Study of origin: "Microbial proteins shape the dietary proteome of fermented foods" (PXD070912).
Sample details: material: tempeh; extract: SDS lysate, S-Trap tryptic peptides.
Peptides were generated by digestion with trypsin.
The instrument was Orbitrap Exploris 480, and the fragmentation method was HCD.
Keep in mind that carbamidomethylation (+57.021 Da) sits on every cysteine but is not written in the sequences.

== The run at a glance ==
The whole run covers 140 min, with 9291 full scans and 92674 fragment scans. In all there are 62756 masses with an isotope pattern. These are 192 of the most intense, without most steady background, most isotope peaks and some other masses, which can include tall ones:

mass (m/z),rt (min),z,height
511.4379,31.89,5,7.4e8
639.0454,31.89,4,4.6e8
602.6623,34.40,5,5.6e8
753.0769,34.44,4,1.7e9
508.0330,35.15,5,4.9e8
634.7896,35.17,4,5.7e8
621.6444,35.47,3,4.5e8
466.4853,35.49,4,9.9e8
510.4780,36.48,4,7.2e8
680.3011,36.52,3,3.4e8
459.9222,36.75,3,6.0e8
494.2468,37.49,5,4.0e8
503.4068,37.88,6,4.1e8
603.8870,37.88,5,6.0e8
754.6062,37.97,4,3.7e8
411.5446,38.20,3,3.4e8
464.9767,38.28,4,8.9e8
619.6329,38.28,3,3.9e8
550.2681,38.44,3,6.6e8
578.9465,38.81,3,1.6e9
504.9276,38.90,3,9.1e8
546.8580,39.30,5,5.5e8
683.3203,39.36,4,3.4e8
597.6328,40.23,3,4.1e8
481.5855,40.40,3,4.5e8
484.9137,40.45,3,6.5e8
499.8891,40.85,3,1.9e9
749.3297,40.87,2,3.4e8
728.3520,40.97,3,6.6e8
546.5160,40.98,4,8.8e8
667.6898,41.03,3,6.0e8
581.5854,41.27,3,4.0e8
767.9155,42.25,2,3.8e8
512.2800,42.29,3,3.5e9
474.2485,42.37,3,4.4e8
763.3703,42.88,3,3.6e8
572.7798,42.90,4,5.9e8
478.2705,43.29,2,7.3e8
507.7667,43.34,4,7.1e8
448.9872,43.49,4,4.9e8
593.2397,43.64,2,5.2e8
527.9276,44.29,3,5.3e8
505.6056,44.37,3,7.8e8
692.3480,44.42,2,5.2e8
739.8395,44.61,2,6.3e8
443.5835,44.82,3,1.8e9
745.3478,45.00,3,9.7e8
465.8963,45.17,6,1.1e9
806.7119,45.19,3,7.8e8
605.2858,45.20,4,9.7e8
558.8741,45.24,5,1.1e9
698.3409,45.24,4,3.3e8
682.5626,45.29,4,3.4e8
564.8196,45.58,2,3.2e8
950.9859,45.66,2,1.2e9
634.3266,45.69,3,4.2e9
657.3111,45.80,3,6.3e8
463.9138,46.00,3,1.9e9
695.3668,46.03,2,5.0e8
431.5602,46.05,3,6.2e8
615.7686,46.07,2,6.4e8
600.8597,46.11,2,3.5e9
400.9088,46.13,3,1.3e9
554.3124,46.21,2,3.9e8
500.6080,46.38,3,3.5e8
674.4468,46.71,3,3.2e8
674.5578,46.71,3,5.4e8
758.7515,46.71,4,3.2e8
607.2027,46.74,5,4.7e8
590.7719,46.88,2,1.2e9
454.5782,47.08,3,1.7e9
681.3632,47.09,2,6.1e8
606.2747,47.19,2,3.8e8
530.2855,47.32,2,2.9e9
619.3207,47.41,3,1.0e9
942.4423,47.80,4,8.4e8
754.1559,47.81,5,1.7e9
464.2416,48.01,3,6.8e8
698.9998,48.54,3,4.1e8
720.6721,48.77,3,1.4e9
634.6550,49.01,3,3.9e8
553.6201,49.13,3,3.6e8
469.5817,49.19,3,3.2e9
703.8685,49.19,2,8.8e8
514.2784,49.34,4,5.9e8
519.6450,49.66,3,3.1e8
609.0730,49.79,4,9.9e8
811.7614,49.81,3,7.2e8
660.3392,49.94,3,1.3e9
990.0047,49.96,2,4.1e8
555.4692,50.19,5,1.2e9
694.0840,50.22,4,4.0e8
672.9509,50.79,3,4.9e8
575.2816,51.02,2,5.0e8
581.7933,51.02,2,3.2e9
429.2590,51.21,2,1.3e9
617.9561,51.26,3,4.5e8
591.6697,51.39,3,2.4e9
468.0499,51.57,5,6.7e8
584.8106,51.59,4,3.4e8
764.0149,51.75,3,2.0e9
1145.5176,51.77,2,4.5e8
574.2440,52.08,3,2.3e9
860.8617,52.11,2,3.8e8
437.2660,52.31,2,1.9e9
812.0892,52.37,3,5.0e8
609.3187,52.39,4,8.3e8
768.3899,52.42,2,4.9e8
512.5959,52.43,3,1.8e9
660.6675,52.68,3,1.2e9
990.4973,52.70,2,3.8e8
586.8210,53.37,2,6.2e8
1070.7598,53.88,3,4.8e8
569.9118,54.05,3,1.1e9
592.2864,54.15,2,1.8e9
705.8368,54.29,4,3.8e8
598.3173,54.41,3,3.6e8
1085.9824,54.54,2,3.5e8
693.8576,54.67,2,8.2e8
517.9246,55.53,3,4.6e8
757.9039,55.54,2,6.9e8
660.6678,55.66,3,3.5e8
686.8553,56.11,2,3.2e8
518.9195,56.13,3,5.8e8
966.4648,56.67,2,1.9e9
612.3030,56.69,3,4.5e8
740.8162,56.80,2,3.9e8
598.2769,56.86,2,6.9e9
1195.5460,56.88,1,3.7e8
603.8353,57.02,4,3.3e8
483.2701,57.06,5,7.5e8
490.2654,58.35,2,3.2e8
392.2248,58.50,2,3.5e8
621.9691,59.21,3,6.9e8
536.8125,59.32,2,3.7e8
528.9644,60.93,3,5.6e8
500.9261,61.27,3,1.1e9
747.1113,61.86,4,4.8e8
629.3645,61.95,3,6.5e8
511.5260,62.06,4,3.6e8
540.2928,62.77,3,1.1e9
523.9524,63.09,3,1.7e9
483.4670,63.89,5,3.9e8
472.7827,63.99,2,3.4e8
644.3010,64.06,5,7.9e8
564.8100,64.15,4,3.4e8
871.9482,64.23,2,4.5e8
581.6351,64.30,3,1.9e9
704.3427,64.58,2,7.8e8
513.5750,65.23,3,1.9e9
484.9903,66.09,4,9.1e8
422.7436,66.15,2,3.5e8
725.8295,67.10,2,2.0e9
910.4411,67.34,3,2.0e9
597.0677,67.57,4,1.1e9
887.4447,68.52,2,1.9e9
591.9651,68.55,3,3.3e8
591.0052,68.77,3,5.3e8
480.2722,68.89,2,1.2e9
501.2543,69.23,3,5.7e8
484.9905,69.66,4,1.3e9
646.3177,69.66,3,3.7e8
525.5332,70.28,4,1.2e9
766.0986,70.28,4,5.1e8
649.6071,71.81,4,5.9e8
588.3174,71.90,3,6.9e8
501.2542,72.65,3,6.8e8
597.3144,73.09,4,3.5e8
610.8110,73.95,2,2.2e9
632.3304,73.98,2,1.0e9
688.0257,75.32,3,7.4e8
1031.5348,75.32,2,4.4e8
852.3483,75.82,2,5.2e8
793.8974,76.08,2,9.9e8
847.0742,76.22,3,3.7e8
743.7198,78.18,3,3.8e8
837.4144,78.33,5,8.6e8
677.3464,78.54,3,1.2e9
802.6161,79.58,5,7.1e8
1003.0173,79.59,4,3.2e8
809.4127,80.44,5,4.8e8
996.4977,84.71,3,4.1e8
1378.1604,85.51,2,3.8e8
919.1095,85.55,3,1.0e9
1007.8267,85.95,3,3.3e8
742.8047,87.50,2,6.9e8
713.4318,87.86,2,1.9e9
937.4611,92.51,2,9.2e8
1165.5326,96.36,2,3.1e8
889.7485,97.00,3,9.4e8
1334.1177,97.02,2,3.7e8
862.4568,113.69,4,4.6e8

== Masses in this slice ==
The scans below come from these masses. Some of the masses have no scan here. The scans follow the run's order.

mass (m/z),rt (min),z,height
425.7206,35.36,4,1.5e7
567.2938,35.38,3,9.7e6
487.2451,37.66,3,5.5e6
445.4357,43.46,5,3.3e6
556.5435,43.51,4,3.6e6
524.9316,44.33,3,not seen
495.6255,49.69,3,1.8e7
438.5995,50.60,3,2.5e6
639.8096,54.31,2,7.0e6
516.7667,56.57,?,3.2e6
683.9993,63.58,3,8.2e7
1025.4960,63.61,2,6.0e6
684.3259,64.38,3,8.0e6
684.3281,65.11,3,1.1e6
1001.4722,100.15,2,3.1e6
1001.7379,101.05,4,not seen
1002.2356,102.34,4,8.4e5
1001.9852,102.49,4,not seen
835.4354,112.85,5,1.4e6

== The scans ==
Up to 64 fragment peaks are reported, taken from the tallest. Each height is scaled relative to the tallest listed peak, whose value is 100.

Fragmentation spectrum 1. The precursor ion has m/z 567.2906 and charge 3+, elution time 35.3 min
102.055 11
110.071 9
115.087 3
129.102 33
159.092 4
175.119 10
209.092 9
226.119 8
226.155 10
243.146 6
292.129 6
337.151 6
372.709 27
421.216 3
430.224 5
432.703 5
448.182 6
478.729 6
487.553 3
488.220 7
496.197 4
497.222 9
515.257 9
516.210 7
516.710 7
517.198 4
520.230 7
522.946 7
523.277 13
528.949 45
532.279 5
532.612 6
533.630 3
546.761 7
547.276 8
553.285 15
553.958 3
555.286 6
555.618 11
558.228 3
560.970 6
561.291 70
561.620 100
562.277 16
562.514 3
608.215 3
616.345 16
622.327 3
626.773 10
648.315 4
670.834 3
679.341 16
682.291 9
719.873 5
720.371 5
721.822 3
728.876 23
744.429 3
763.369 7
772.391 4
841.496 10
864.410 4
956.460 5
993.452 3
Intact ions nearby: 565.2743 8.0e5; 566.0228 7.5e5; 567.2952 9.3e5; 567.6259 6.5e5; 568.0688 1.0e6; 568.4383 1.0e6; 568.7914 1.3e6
Best candidate: DAREAAARDAREAAAR
Certainty: probable
Explained peaks:
561.62,precursor-17(3+)
561.29,precursor-18(3+)
528.95,y15(3+)
372.71,y7(2+)
679.34,y13(2+)
102.06,imm. E
175.12,y1
763.37,b15(2+)
478.73,b9(2+)
956.46,b9
430.22,y8(2+)
648.32,b12-17(2+)
421.22,b8(2+)
670.83,y13-17(2+)

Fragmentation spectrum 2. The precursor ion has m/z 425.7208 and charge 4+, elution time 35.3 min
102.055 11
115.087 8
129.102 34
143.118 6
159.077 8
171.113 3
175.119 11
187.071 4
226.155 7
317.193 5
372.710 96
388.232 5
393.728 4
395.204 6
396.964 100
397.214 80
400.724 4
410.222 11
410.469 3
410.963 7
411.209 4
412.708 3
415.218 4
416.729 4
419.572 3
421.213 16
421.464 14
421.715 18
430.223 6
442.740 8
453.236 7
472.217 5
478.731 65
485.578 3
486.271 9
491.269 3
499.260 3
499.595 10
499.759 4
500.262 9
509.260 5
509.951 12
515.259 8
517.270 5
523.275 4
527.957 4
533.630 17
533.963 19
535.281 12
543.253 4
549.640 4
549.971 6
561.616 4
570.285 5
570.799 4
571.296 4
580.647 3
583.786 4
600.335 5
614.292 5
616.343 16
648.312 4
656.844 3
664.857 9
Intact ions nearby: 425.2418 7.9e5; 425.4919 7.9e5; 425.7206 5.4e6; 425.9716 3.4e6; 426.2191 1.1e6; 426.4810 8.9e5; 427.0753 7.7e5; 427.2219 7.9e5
The same neutral mass as scan 1, at another charge and at about the same time. Shared peaks include scan 1's b8(2+), b9(2+), y1, y7(2+) and y8(2+).
Best candidate: DAREAAARDAREAAAR
Certainty: secure
Explained peaks:
396.96,y15(4+)
372.71,y7(2+)
397.21,y15(4+) M+1
478.73,b9(2+)
421.72,y8-17(2+)
421.21,b8(2+)
421.46,precursor-17(4+)
535.28,y10-17(2+)
410.22,y12(3+)
102.06,imm. E
175.12,y1
515.26,a5
159.08,a2
453.24,y13(3+)
430.22,y8(2+)
395.20,b11(3+)
388.23,y4
317.19,y3
509.26,b15(3+)
517.27,y5
614.29,b6
472.22,b4
571.30,y11-17(2+) M+1
499.76,y9-17(2+)
187.07,b2
570.80,y11-17(2+)
543.25,b5
648.31,b12-17(2+)
583.79,b11-17(2+)
485.58,b14(3+)
412.71,b8-17(2+)
499.26,y5-18

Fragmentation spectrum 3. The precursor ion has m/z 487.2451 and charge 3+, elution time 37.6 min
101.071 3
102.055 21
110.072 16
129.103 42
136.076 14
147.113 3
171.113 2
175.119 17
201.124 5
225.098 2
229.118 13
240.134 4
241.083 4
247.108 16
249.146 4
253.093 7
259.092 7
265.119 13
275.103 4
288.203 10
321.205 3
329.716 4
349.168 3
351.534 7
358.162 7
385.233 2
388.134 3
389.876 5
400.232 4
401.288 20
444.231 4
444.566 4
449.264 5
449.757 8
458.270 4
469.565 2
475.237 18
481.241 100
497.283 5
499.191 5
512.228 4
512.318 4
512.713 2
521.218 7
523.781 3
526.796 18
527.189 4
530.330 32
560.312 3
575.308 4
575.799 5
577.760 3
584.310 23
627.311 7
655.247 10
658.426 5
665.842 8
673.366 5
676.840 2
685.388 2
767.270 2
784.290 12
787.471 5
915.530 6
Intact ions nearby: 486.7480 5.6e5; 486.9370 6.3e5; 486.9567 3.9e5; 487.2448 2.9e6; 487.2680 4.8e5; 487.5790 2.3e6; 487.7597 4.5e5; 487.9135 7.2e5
Best candidate: EYDHQEKELIR
Certainty: secure
Explained peaks:
481.24,precursor-18(3+)
530.33,y4
584.31,y9(2+)
102.06,a1
401.29,y3
526.80,y8(2+)
175.12,y1
110.07,imm. H
136.08,imm. Y
265.12,a2
784.29,b6-18
655.25,b5-18
288.20,y2
665.84,y10(2+)
449.76,y7-17(2+)
253.09,int(DH)
521.22,b8-18(2+)
351.53,y8(3+)
915.53,y7
658.43,y5
449.26,y7-18(2+)
787.47,y6
575.80,y9-17(2+)
389.88,y9(3+)
444.57,y10(3+) M+1
444.23,y10(3+)
527.19,b4-18
275.10,b2-18
575.31,y9-18(2+)
512.32,y4-18
329.72,y5(2+)
458.27,y7(2+)
321.21,y5-17(2+)
101.07,imm. Q
577.76,b9-18(2+)
385.23,y6-18(2+)
225.10,int(DH-28)

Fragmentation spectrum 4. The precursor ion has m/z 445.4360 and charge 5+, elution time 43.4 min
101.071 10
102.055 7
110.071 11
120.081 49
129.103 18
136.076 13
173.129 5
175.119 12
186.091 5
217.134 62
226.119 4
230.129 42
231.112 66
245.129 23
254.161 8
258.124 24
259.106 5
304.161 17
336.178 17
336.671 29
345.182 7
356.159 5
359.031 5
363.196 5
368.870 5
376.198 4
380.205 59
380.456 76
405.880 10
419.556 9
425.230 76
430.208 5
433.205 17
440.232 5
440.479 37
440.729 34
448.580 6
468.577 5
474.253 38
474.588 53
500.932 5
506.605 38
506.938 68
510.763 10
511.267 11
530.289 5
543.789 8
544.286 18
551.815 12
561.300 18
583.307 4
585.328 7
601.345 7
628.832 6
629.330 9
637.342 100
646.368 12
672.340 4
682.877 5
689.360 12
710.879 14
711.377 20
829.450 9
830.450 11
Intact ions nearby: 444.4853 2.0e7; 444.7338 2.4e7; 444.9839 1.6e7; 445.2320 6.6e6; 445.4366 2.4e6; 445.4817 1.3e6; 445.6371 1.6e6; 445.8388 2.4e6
Best candidate: HHLAEAAEYVGQKTKEVGQK
Certainty: uncertain
Explained peaks:
230.13,b4(2+)
129.10,y1-18
136.08,imm. Y
551.82,y10(2+)
110.07,imm. H
101.07,imm. Q
601.35,y11(2+)
102.06,imm. E
430.21,b8(2+)
682.88,y12(2+)

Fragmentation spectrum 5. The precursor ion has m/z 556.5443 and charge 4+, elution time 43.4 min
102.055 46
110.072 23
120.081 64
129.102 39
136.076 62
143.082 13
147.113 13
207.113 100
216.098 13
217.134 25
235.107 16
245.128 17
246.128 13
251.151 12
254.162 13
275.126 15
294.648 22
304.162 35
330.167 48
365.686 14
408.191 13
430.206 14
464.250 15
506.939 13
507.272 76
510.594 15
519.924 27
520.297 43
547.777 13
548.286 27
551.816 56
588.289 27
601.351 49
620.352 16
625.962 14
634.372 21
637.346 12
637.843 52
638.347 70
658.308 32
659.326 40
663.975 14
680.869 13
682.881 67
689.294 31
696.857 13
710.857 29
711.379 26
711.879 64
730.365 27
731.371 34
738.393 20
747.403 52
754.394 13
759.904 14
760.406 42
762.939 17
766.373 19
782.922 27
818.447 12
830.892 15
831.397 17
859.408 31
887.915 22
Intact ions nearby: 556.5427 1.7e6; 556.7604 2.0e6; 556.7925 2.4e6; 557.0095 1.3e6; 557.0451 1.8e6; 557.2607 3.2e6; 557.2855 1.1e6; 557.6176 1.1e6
Best candidate: HHLAEAAEYVGQKTKEVGQK
Certainty: probable
Explained peaks:
682.88,y12(2+)
136.08,imm. Y
551.82,y10(2+)
747.40,y13(2+)
601.35,y11(2+)
330.17,b6(2+)
102.06,imm. E
659.33,b6
129.10,y1-18
859.41,b8
782.92,y14(2+)
730.37,b7
588.29,b5
110.07,imm. H
294.65,b5(2+)
738.39,y13-18(2+)
275.13,b2
430.21,b8(2+)
365.69,b7(2+)
147.11,y1
818.45,y15(2+)

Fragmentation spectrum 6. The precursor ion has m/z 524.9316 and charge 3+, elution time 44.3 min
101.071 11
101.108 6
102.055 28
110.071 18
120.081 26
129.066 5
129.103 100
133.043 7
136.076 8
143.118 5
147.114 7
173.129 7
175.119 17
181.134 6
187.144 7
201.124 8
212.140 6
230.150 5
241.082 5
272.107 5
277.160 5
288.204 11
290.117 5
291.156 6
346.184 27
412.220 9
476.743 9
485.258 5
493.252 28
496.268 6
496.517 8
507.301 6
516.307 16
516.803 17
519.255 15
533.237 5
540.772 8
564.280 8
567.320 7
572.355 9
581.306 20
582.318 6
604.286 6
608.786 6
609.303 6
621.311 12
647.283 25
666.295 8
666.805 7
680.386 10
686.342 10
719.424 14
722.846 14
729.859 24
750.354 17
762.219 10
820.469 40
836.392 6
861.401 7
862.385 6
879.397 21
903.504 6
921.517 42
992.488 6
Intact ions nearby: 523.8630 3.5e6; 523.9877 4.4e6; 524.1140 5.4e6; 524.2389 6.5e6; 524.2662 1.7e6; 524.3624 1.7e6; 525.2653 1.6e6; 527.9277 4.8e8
Best candidate: KLDSHIEEQFGGGR
Certainty: secure
Explained peaks:
102.06,imm. E
493.25,y5
346.18,y4
120.08,imm. F
879.40,y8
581.31,b5
110.07,imm. H
175.12,y1
750.35,y7
519.26,precursor-17(3+)
722.85,y13(2+)
621.31,y6
101.07,imm. Q
412.22,b7(2+)
476.74,b8(2+)
564.28,b5-17
540.77,b9(2+)
291.16,b5(2+)
992.49,y9
604.29,y6-17
101.11,a1
608.79,y11(2+)

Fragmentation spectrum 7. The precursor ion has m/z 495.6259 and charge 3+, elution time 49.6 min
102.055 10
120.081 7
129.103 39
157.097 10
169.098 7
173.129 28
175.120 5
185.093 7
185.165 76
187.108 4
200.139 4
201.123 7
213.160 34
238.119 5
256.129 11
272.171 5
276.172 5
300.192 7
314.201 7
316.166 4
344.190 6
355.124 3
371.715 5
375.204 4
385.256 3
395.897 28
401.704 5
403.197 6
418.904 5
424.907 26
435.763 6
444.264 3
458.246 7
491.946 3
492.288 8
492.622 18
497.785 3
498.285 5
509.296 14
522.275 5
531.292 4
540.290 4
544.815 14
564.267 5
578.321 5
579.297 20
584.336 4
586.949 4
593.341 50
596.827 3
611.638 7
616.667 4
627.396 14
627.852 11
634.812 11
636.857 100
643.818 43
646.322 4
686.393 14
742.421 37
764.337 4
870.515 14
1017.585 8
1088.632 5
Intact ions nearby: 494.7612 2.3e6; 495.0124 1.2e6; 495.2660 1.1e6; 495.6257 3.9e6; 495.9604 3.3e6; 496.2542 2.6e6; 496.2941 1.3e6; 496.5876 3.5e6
Best candidate: LVSPAFKN[Deamidated]GGKLPR
Certainty: secure
Explained peaks:
636.86,y12(2+)
185.17,a2
593.34,y11(2+)
742.42,y7
213.16,b2
395.90,y11(3+)
424.91,y12(3+)
870.52,y8
544.82,y10(2+)
686.39,y13(2+)
509.30,y9(2+)
627.40,y6
627.85,y12-18(2+)
256.13,int(SPA)
157.10,int(SP-28)
1017.59,y9
314.20,y6(2+)
458.25,b9(2+)
185.09,int(SP)
300.19,b3
120.08,imm. F
169.10,int(PA)
403.20,int(SPAF)
435.76,y8(2+)
272.17,y2
371.72,y7(2+)
276.17,int(FK)
175.12,y1
1088.63,y10
238.12,int(SPA-18)
187.11,int(VS)
316.17,int(PAF)
385.26,y3
444.26,int(PAFK)

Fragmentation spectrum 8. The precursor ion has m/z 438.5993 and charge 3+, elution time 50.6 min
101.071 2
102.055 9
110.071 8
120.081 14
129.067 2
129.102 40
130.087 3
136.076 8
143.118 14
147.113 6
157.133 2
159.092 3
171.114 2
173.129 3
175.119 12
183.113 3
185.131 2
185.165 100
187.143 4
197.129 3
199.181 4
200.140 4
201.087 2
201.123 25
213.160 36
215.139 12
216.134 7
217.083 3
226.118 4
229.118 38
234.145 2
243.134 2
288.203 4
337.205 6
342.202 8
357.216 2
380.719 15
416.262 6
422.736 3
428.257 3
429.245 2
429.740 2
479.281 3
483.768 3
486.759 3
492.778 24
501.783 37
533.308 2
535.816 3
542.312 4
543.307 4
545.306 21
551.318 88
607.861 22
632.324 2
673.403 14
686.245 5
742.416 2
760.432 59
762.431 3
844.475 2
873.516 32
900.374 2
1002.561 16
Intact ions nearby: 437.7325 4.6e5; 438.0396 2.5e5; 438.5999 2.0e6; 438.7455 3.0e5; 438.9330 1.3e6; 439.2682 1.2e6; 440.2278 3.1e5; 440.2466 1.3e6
Best candidate: VIVELSKEQIR
Certainty: uncertain
Competing matches: VIVEISKEQIR [uncertain]
Explained peaks, assuming the first:
185.17,a2
551.32,y9(2+)
760.43,y6
229.12,int(VE)
501.78,y8(2+)
213.16,b2
873.52,y7
201.12,int(LS)
492.78,y8-18(2+)
607.86,y10(2+)
545.31,y4
1002.56,y8
380.72,y6(2+)
673.40,y5
215.14,int(EL-28)
175.12,y1
102.06,imm. E
342.20,int(IVE)
216.13,int(SK)
337.21,y5(2+)
416.26,y3
288.20,y2
542.31,y9-18(2+)
183.11,int(LS-18)
173.13,int(LS-28)
428.26,y7-18(2+)
742.42,y6-18
101.07,imm. Q
243.13,int(EL)

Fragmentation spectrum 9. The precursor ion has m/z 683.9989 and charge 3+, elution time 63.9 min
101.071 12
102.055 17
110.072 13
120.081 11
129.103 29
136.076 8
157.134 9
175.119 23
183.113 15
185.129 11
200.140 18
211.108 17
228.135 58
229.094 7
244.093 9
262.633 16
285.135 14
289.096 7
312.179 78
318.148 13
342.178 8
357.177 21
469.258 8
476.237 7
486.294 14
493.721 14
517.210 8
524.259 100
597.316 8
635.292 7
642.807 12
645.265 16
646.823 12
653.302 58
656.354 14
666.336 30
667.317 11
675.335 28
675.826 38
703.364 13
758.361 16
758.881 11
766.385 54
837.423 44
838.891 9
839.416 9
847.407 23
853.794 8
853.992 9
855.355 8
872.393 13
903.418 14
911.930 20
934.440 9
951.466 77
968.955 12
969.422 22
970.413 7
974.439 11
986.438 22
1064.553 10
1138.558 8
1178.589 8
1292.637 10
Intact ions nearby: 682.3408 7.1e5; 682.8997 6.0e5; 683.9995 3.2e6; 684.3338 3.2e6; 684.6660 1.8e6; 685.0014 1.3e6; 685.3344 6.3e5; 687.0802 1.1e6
Best candidate: LNECQLNNLNALEPDHR
Certainty: secure
Explained peaks:
524.26,y4
312.18,y2
951.47,y8
653.30,y5
228.14,b2
766.39,y6
837.42,y7
847.41,y14(2+)
175.12,y1
986.44,b8
357.18,b3
911.93,y15(2+)
200.14,a2
211.11,b2-17
102.06,imm. E
645.27,b5
262.63,y4(2+)
903.42,y15-17(2+)
110.07,imm. H
872.39,b7
703.36,y12(2+)
318.15,y5-18(2+)
968.96,y16(2+)
646.82,y11(2+)
101.07,imm. Q
185.13,int(AL)
758.88,y13-17(2+)
1064.55,y9
1292.64,y11
838.89,y14-17(2+)
244.09,int(NE)
157.13,int(AL-28)
934.44,y8-17
1178.59,y10
517.21,b4
342.18,int(LNN)
229.09,int(NN)
476.24,y8(2+)
635.29,y5-18
289.10,int(CQ)

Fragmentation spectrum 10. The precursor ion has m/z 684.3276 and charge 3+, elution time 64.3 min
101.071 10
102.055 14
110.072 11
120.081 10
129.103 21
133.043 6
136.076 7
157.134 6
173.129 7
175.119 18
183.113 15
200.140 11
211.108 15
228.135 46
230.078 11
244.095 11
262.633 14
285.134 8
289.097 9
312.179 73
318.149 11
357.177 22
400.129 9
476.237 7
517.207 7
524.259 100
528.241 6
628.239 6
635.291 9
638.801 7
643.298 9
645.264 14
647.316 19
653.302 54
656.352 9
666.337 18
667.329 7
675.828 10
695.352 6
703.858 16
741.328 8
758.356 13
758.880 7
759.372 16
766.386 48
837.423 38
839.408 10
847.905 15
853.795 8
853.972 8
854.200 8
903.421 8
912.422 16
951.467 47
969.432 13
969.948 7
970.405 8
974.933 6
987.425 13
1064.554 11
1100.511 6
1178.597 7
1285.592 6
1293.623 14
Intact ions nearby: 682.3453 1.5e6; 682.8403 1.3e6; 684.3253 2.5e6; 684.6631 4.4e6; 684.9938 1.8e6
Against scan 9, this peptide measures about 0.99 Da heavier. Recurring here: scan 9's y4(2+), y5, y6, y7, y8, y8(2+), y9 and y10. Shifted by that mass, divided by the ion's charge: that scan's b8 to 987.43, y11 to 1293.62, y11(2+) to 647.32, y12(2+) to 703.86, y14(2+) to 847.91.
Best candidate: LNECQLN[Deamidated]NLNALEPDHR
Certainty: probable
Competing matches: LNECQLNN[Deamidated]LNALEPDHR [outside chance]
Explained peaks, assuming the first:
524.26,y4
312.18,y2
653.30,y5
766.39,y6
951.47,y8
228.14,b2
837.42,y7
357.18,b3
647.32,y11(2+)
175.12,y1
703.86,y12(2+)
912.42,y15(2+)
759.37,y13-17(2+)
211.11,b2-17
847.91,y14(2+)
102.06,imm. E
1293.62,y11
645.26,b5
262.63,y4(2+)
987.43,b8
758.36,b6
200.14,a2
110.07,imm. H
230.08,int(N[Deamidated]N)
318.15,y5-18(2+)
244.10,int(NE)
1064.55,y9
101.07,imm. Q
635.29,y5-18
289.10,int(CQ)
741.33,b6-17
970.41,b8-17
903.42,y15-18(2+)
517.21,b4
1178.60,y10
476.24,y8(2+)
758.88,y13-18(2+)
638.80,y11-17(2+)
133.04,imm. C(cam)
628.24,b5-17
1285.59,b11
695.35,y12-17(2+)
1100.51,b9

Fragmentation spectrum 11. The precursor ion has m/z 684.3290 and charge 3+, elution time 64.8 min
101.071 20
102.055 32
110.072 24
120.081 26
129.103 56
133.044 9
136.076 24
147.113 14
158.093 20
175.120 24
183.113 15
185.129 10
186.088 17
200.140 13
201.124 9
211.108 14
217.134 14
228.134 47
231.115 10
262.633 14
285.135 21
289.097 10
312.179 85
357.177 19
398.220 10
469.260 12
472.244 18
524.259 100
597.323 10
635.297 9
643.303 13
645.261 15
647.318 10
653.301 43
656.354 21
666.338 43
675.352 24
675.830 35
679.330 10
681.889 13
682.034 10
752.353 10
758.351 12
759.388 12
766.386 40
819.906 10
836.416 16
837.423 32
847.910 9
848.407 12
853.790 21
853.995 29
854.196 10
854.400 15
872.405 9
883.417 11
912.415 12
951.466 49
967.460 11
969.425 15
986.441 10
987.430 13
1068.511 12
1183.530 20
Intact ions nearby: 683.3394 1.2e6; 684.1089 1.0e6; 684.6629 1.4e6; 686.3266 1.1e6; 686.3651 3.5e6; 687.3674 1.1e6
Same precursor as scan 10 and at about the same time. A modification may sit on another residue here, which would move the fragments between the two sites. Shared peaks include that scan's y4(2+), y5, y6, y7, y8, y11(2+), y14(2+) and y15(2+).
Best candidate: LNECQLNN[Deamidated]LNALEPDHR
Certainty: uncertain
Competing matches: LNECQLN[Deamidated]NLNALEPDHR [uncertain]
Explained peaks, assuming the first:
524.26,y4
312.18,y2
951.47,y8
228.13,b2
653.30,y5
766.39,y6
102.06,imm. E
837.42,y7
110.07,imm. H
175.12,y1
158.09,y1-17
101.07,imm. Q
357.18,b3
186.09,int(NA)
645.26,b5
211.11,b2-17
262.63,y4(2+)
200.14,a2
987.43,b8
758.35,b6
848.41,y14(2+) M+1
912.42,y15(2+)
647.32,y11(2+)
289.10,int(CQ)
185.13,int(AL)
847.91,y14(2+)
133.04,imm. C(cam)
635.30,y5-18

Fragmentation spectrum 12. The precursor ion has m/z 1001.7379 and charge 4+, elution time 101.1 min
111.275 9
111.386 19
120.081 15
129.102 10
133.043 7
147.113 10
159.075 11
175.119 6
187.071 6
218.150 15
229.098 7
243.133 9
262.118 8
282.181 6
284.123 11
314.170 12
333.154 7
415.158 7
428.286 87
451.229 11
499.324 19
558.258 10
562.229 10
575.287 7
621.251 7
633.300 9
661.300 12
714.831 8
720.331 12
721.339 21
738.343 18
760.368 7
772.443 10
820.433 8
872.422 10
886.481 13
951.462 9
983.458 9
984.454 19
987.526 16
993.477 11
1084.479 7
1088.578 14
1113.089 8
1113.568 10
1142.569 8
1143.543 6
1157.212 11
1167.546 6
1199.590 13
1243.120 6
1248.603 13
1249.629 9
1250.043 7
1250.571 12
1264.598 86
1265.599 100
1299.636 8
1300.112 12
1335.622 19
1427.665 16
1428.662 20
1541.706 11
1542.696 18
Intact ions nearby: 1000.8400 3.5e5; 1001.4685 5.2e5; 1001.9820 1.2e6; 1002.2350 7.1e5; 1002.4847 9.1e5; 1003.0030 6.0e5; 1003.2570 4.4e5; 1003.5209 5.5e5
Best candidate: DAPMFVVGVNEHEYKPELDIISNASCTTNCLAPLAK
Certainty: secure
Explained peaks:
428.29,y4
1335.62,y12
499.32,y5
987.53,y9
120.08,imm. F
218.15,y2
1088.58,y10
886.48,y8
1248.60,y11
661.30,b6
284.12,b3
159.08,a2
772.44,y7
147.11,y1
129.10,y1-18
562.23,b5
1299.64,b23(2+)
415.16,b4
760.37,b7
133.04,imm. C(cam)
187.07,b2
282.18,int(LAP)
Probable second peptide in the scan: ELAFNYPSEMVNGVFER/2 at m/z 1001.48, with y1 175.12, b2 243.13, b3 314.17, y3 451.23, b6 738.34, y7 820.43, y10 1167.55, y11 1264.60, y12 1427.67, y13 1541.71

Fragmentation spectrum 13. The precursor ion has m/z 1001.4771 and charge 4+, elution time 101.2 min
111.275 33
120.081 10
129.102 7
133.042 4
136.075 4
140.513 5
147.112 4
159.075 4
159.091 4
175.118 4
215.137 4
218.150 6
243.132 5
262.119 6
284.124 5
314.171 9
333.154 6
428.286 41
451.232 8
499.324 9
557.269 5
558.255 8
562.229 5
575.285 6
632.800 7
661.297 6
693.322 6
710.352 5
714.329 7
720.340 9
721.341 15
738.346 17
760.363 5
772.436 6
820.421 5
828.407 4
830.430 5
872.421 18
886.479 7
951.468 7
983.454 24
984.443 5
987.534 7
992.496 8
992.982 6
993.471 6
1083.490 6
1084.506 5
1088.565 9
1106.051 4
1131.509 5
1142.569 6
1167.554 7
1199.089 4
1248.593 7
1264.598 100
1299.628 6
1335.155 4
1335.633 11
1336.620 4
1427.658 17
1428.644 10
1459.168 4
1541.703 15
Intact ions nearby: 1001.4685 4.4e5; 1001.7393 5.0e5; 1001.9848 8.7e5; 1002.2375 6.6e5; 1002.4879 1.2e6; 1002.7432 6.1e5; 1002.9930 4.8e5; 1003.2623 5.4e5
Best candidate: DAPMFVVGVN[Ammonia-loss]EHEYKP[Oxidation]ELDIISNASCTTNCLAPLAK
Certainty: outside chance
Competing matches: DAPMFVVGVN[Ammonia-loss]EH[Oxidation]EYKPELDIISNASCTTNCLAPLAK [outside chance]
Explained peaks, assuming the first:
428.29,y4
1335.63,y12
120.08,imm. F
1088.57,y10
499.32,y5
886.48,y8
987.53,y9
1248.59,y11
129.10,y1-18
772.44,y7
218.15,y2
661.30,b6
562.23,b5
284.12,b3
760.36,b7
159.08,a2
147.11,y1
133.04,imm. C(cam)
136.08,imm. Y
828.41,b22(3+)

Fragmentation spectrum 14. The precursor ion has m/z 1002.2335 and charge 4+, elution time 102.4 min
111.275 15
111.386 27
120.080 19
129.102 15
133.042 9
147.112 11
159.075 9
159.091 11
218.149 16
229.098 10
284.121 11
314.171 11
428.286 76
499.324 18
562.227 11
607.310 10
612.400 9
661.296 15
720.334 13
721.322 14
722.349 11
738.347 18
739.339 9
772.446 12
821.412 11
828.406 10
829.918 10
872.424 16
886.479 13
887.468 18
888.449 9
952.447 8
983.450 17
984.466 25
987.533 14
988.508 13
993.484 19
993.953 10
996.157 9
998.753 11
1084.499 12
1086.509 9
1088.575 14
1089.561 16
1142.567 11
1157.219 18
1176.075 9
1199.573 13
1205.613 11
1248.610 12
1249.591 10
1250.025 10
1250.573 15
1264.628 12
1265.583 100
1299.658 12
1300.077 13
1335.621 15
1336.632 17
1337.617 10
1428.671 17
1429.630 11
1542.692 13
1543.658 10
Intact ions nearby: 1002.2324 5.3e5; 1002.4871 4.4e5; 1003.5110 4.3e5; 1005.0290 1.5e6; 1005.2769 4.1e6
Best candidate: DAPMFVVGVN[Deamidated]EHEYKPELDIISNASCTTN[Deamidated]CLAPLAK
Certainty: uncertain
Competing matches: DAPMFVVGVNEHEYKPELDIISNASCTTN[Deamidated]CLAPLAK picked at isotope +1 [outside chance]; DAPMFVVGVNEHEYKPELDIISN[Deamidated]ASCTTNCLAPLAK picked at isotope +1 [outside chance]; DAPMFVVGVN[Deamidated]EHEYKPELDIISN[Deamidated]ASCTTNCLAPLAK [outside chance]
Explained peaks, assuming the first:
428.29,y4
120.08,imm. F
887.47,y8
499.32,y5
1336.63,y12
218.15,y2
1089.56,y10
129.10,y1-18
1335.62,b24(2+)
661.30,b6
1199.57,b21(2+)
988.51,y9
772.45,y7
562.23,b5
147.11,y1
284.12,b3
1249.59,y11
133.04,imm. C(cam)
159.08,a2
1086.51,b19(2+)
612.40,y6

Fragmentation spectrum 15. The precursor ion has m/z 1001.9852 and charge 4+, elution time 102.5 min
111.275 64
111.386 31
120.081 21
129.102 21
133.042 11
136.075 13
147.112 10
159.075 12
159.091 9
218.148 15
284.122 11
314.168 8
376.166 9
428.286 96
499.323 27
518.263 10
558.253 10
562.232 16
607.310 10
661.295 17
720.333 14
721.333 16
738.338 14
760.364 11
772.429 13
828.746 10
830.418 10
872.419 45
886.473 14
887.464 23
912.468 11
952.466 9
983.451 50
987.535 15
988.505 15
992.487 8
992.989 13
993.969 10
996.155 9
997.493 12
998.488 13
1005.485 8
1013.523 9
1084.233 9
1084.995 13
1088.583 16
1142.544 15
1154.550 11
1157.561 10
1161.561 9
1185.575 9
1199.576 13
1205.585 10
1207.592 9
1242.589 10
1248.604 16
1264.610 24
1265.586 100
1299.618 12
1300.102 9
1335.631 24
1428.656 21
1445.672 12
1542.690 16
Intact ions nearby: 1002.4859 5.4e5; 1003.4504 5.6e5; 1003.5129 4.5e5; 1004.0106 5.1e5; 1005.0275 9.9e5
Best candidate: DAPMFVVGVNEHEYKPELDIISNASCTTNCLAPLAK picked at isotope +1
Certainty: uncertain
Competing matches: DAPMFVVGVNEHEYKPELDIISN[Deamidated]ASCTTNCLAPLAK [outside chance]; DAPMFVVGVN[Deamidated]EHEYKPELDIISNASCTTNCLAPLAK [outside chance]
Explained peaks, assuming the first:
428.29,y4
499.32,y5
1335.63,y12
120.08,imm. F
129.10,y1-18
661.30,b6
1088.58,y10
1248.60,y11
562.23,b5
987.54,y9
1142.54,b20(2+)
218.15,y2
886.47,y8
772.43,y7
136.08,imm. Y
1299.62,b23(2+)
159.08,a2
997.49,precursor-17(4+)
760.36,b7
133.04,imm. C(cam)
284.12,b3
147.11,y1
1242.59,b22(2+)
828.75,b22(3+)
376.17,int(PMF)

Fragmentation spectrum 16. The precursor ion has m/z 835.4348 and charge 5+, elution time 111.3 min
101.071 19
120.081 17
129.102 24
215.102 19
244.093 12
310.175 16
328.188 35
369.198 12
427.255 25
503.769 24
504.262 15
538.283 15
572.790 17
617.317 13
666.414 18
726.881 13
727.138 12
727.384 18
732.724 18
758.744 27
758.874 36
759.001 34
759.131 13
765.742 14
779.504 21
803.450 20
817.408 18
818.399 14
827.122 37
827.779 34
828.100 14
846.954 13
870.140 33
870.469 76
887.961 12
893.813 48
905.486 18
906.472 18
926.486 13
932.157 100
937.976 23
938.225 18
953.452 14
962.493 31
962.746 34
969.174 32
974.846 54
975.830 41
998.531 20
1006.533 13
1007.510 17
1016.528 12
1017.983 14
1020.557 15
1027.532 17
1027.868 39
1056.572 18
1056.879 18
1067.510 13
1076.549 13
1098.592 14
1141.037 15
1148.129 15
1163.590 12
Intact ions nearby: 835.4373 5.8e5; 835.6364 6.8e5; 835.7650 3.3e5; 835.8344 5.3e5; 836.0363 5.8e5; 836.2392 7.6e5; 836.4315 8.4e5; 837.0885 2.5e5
Best candidate: [Acetyl]-ATLVVHNQTSSAQDAEALQQAFKGWGADDKAIIAILGHR
Certainty: probable
Explained peaks:
932.16,y26(3+)
870.47,y24(3+) M+1
974.85,y27(3+)
893.81,y25(3+)
1027.87,y29(3+) M+1
827.12,y23(3+)
328.19,b3
870.14,y24(3+)
427.26,b4
503.77,b9(2+)
779.50,y7
998.53,y28(3+)
803.45,y22(3+)
101.07,imm. Q
215.10,b2
905.49,b8
666.41,y6
120.08,imm. F
1027.53,y29(3+)
310.18,b3-18
538.28,b10-18(2+)
1148.13,y21(2+)
765.74,y21(3+)
1076.55,b10-17
846.95,y16(2+)
1006.53,b9
617.32,b12-18(2+)
369.20,y3
1163.59,b11-17
244.09,int(QD)

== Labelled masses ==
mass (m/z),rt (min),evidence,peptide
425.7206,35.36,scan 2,DAREAAARDAREAAAR
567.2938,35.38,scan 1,DAREAAARDAREAAAR
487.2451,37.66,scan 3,EYDHQEKELIR
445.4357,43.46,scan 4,HHLAEAAEYVGQKTKEVGQK (uncertain)
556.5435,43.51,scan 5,HHLAEAAEYVGQKTKEVGQK
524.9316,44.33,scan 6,KLDSHIEEQFGGGR
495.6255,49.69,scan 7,LVSPAFKN[Deamidated]GGKLPR
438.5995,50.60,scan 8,VIVELSKEQIR (I or L uncertain)
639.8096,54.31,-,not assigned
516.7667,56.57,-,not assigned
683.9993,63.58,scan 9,LNECQLNNLNALEPDHR
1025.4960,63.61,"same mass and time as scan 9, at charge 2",LNECQLNNLNALEPDHR
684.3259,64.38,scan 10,LNECQLN[Deamidated]NLNALEPDHR (site uncertain)
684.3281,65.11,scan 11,LNECQLNN[Deamidated]LNALEPDHR (site uncertain)
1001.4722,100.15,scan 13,DAPMFVVGVN[Ammonia-loss]EHEYKP[Oxidation]ELDIISNASCTTNCLAPLAK (only a guess)
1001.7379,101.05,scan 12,DAPMFVVGVNEHEYKPELDIISNASCTTNCLAPLAK
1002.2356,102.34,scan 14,DAPMFVVGVN[Deamidated]EHEYKPELDIISNASCTTN[Deamidated]CLAPLAK (only a guess)
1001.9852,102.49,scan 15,DAPMFVVGVNEHEYKPELDIISNASCTTNCLAPLAK picked at isotope +1 (modification uncertain)
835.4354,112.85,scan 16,[Acetyl]-ATLVVHNQTSSAQDAEALQQAFKGWGADDKAIIAILGHR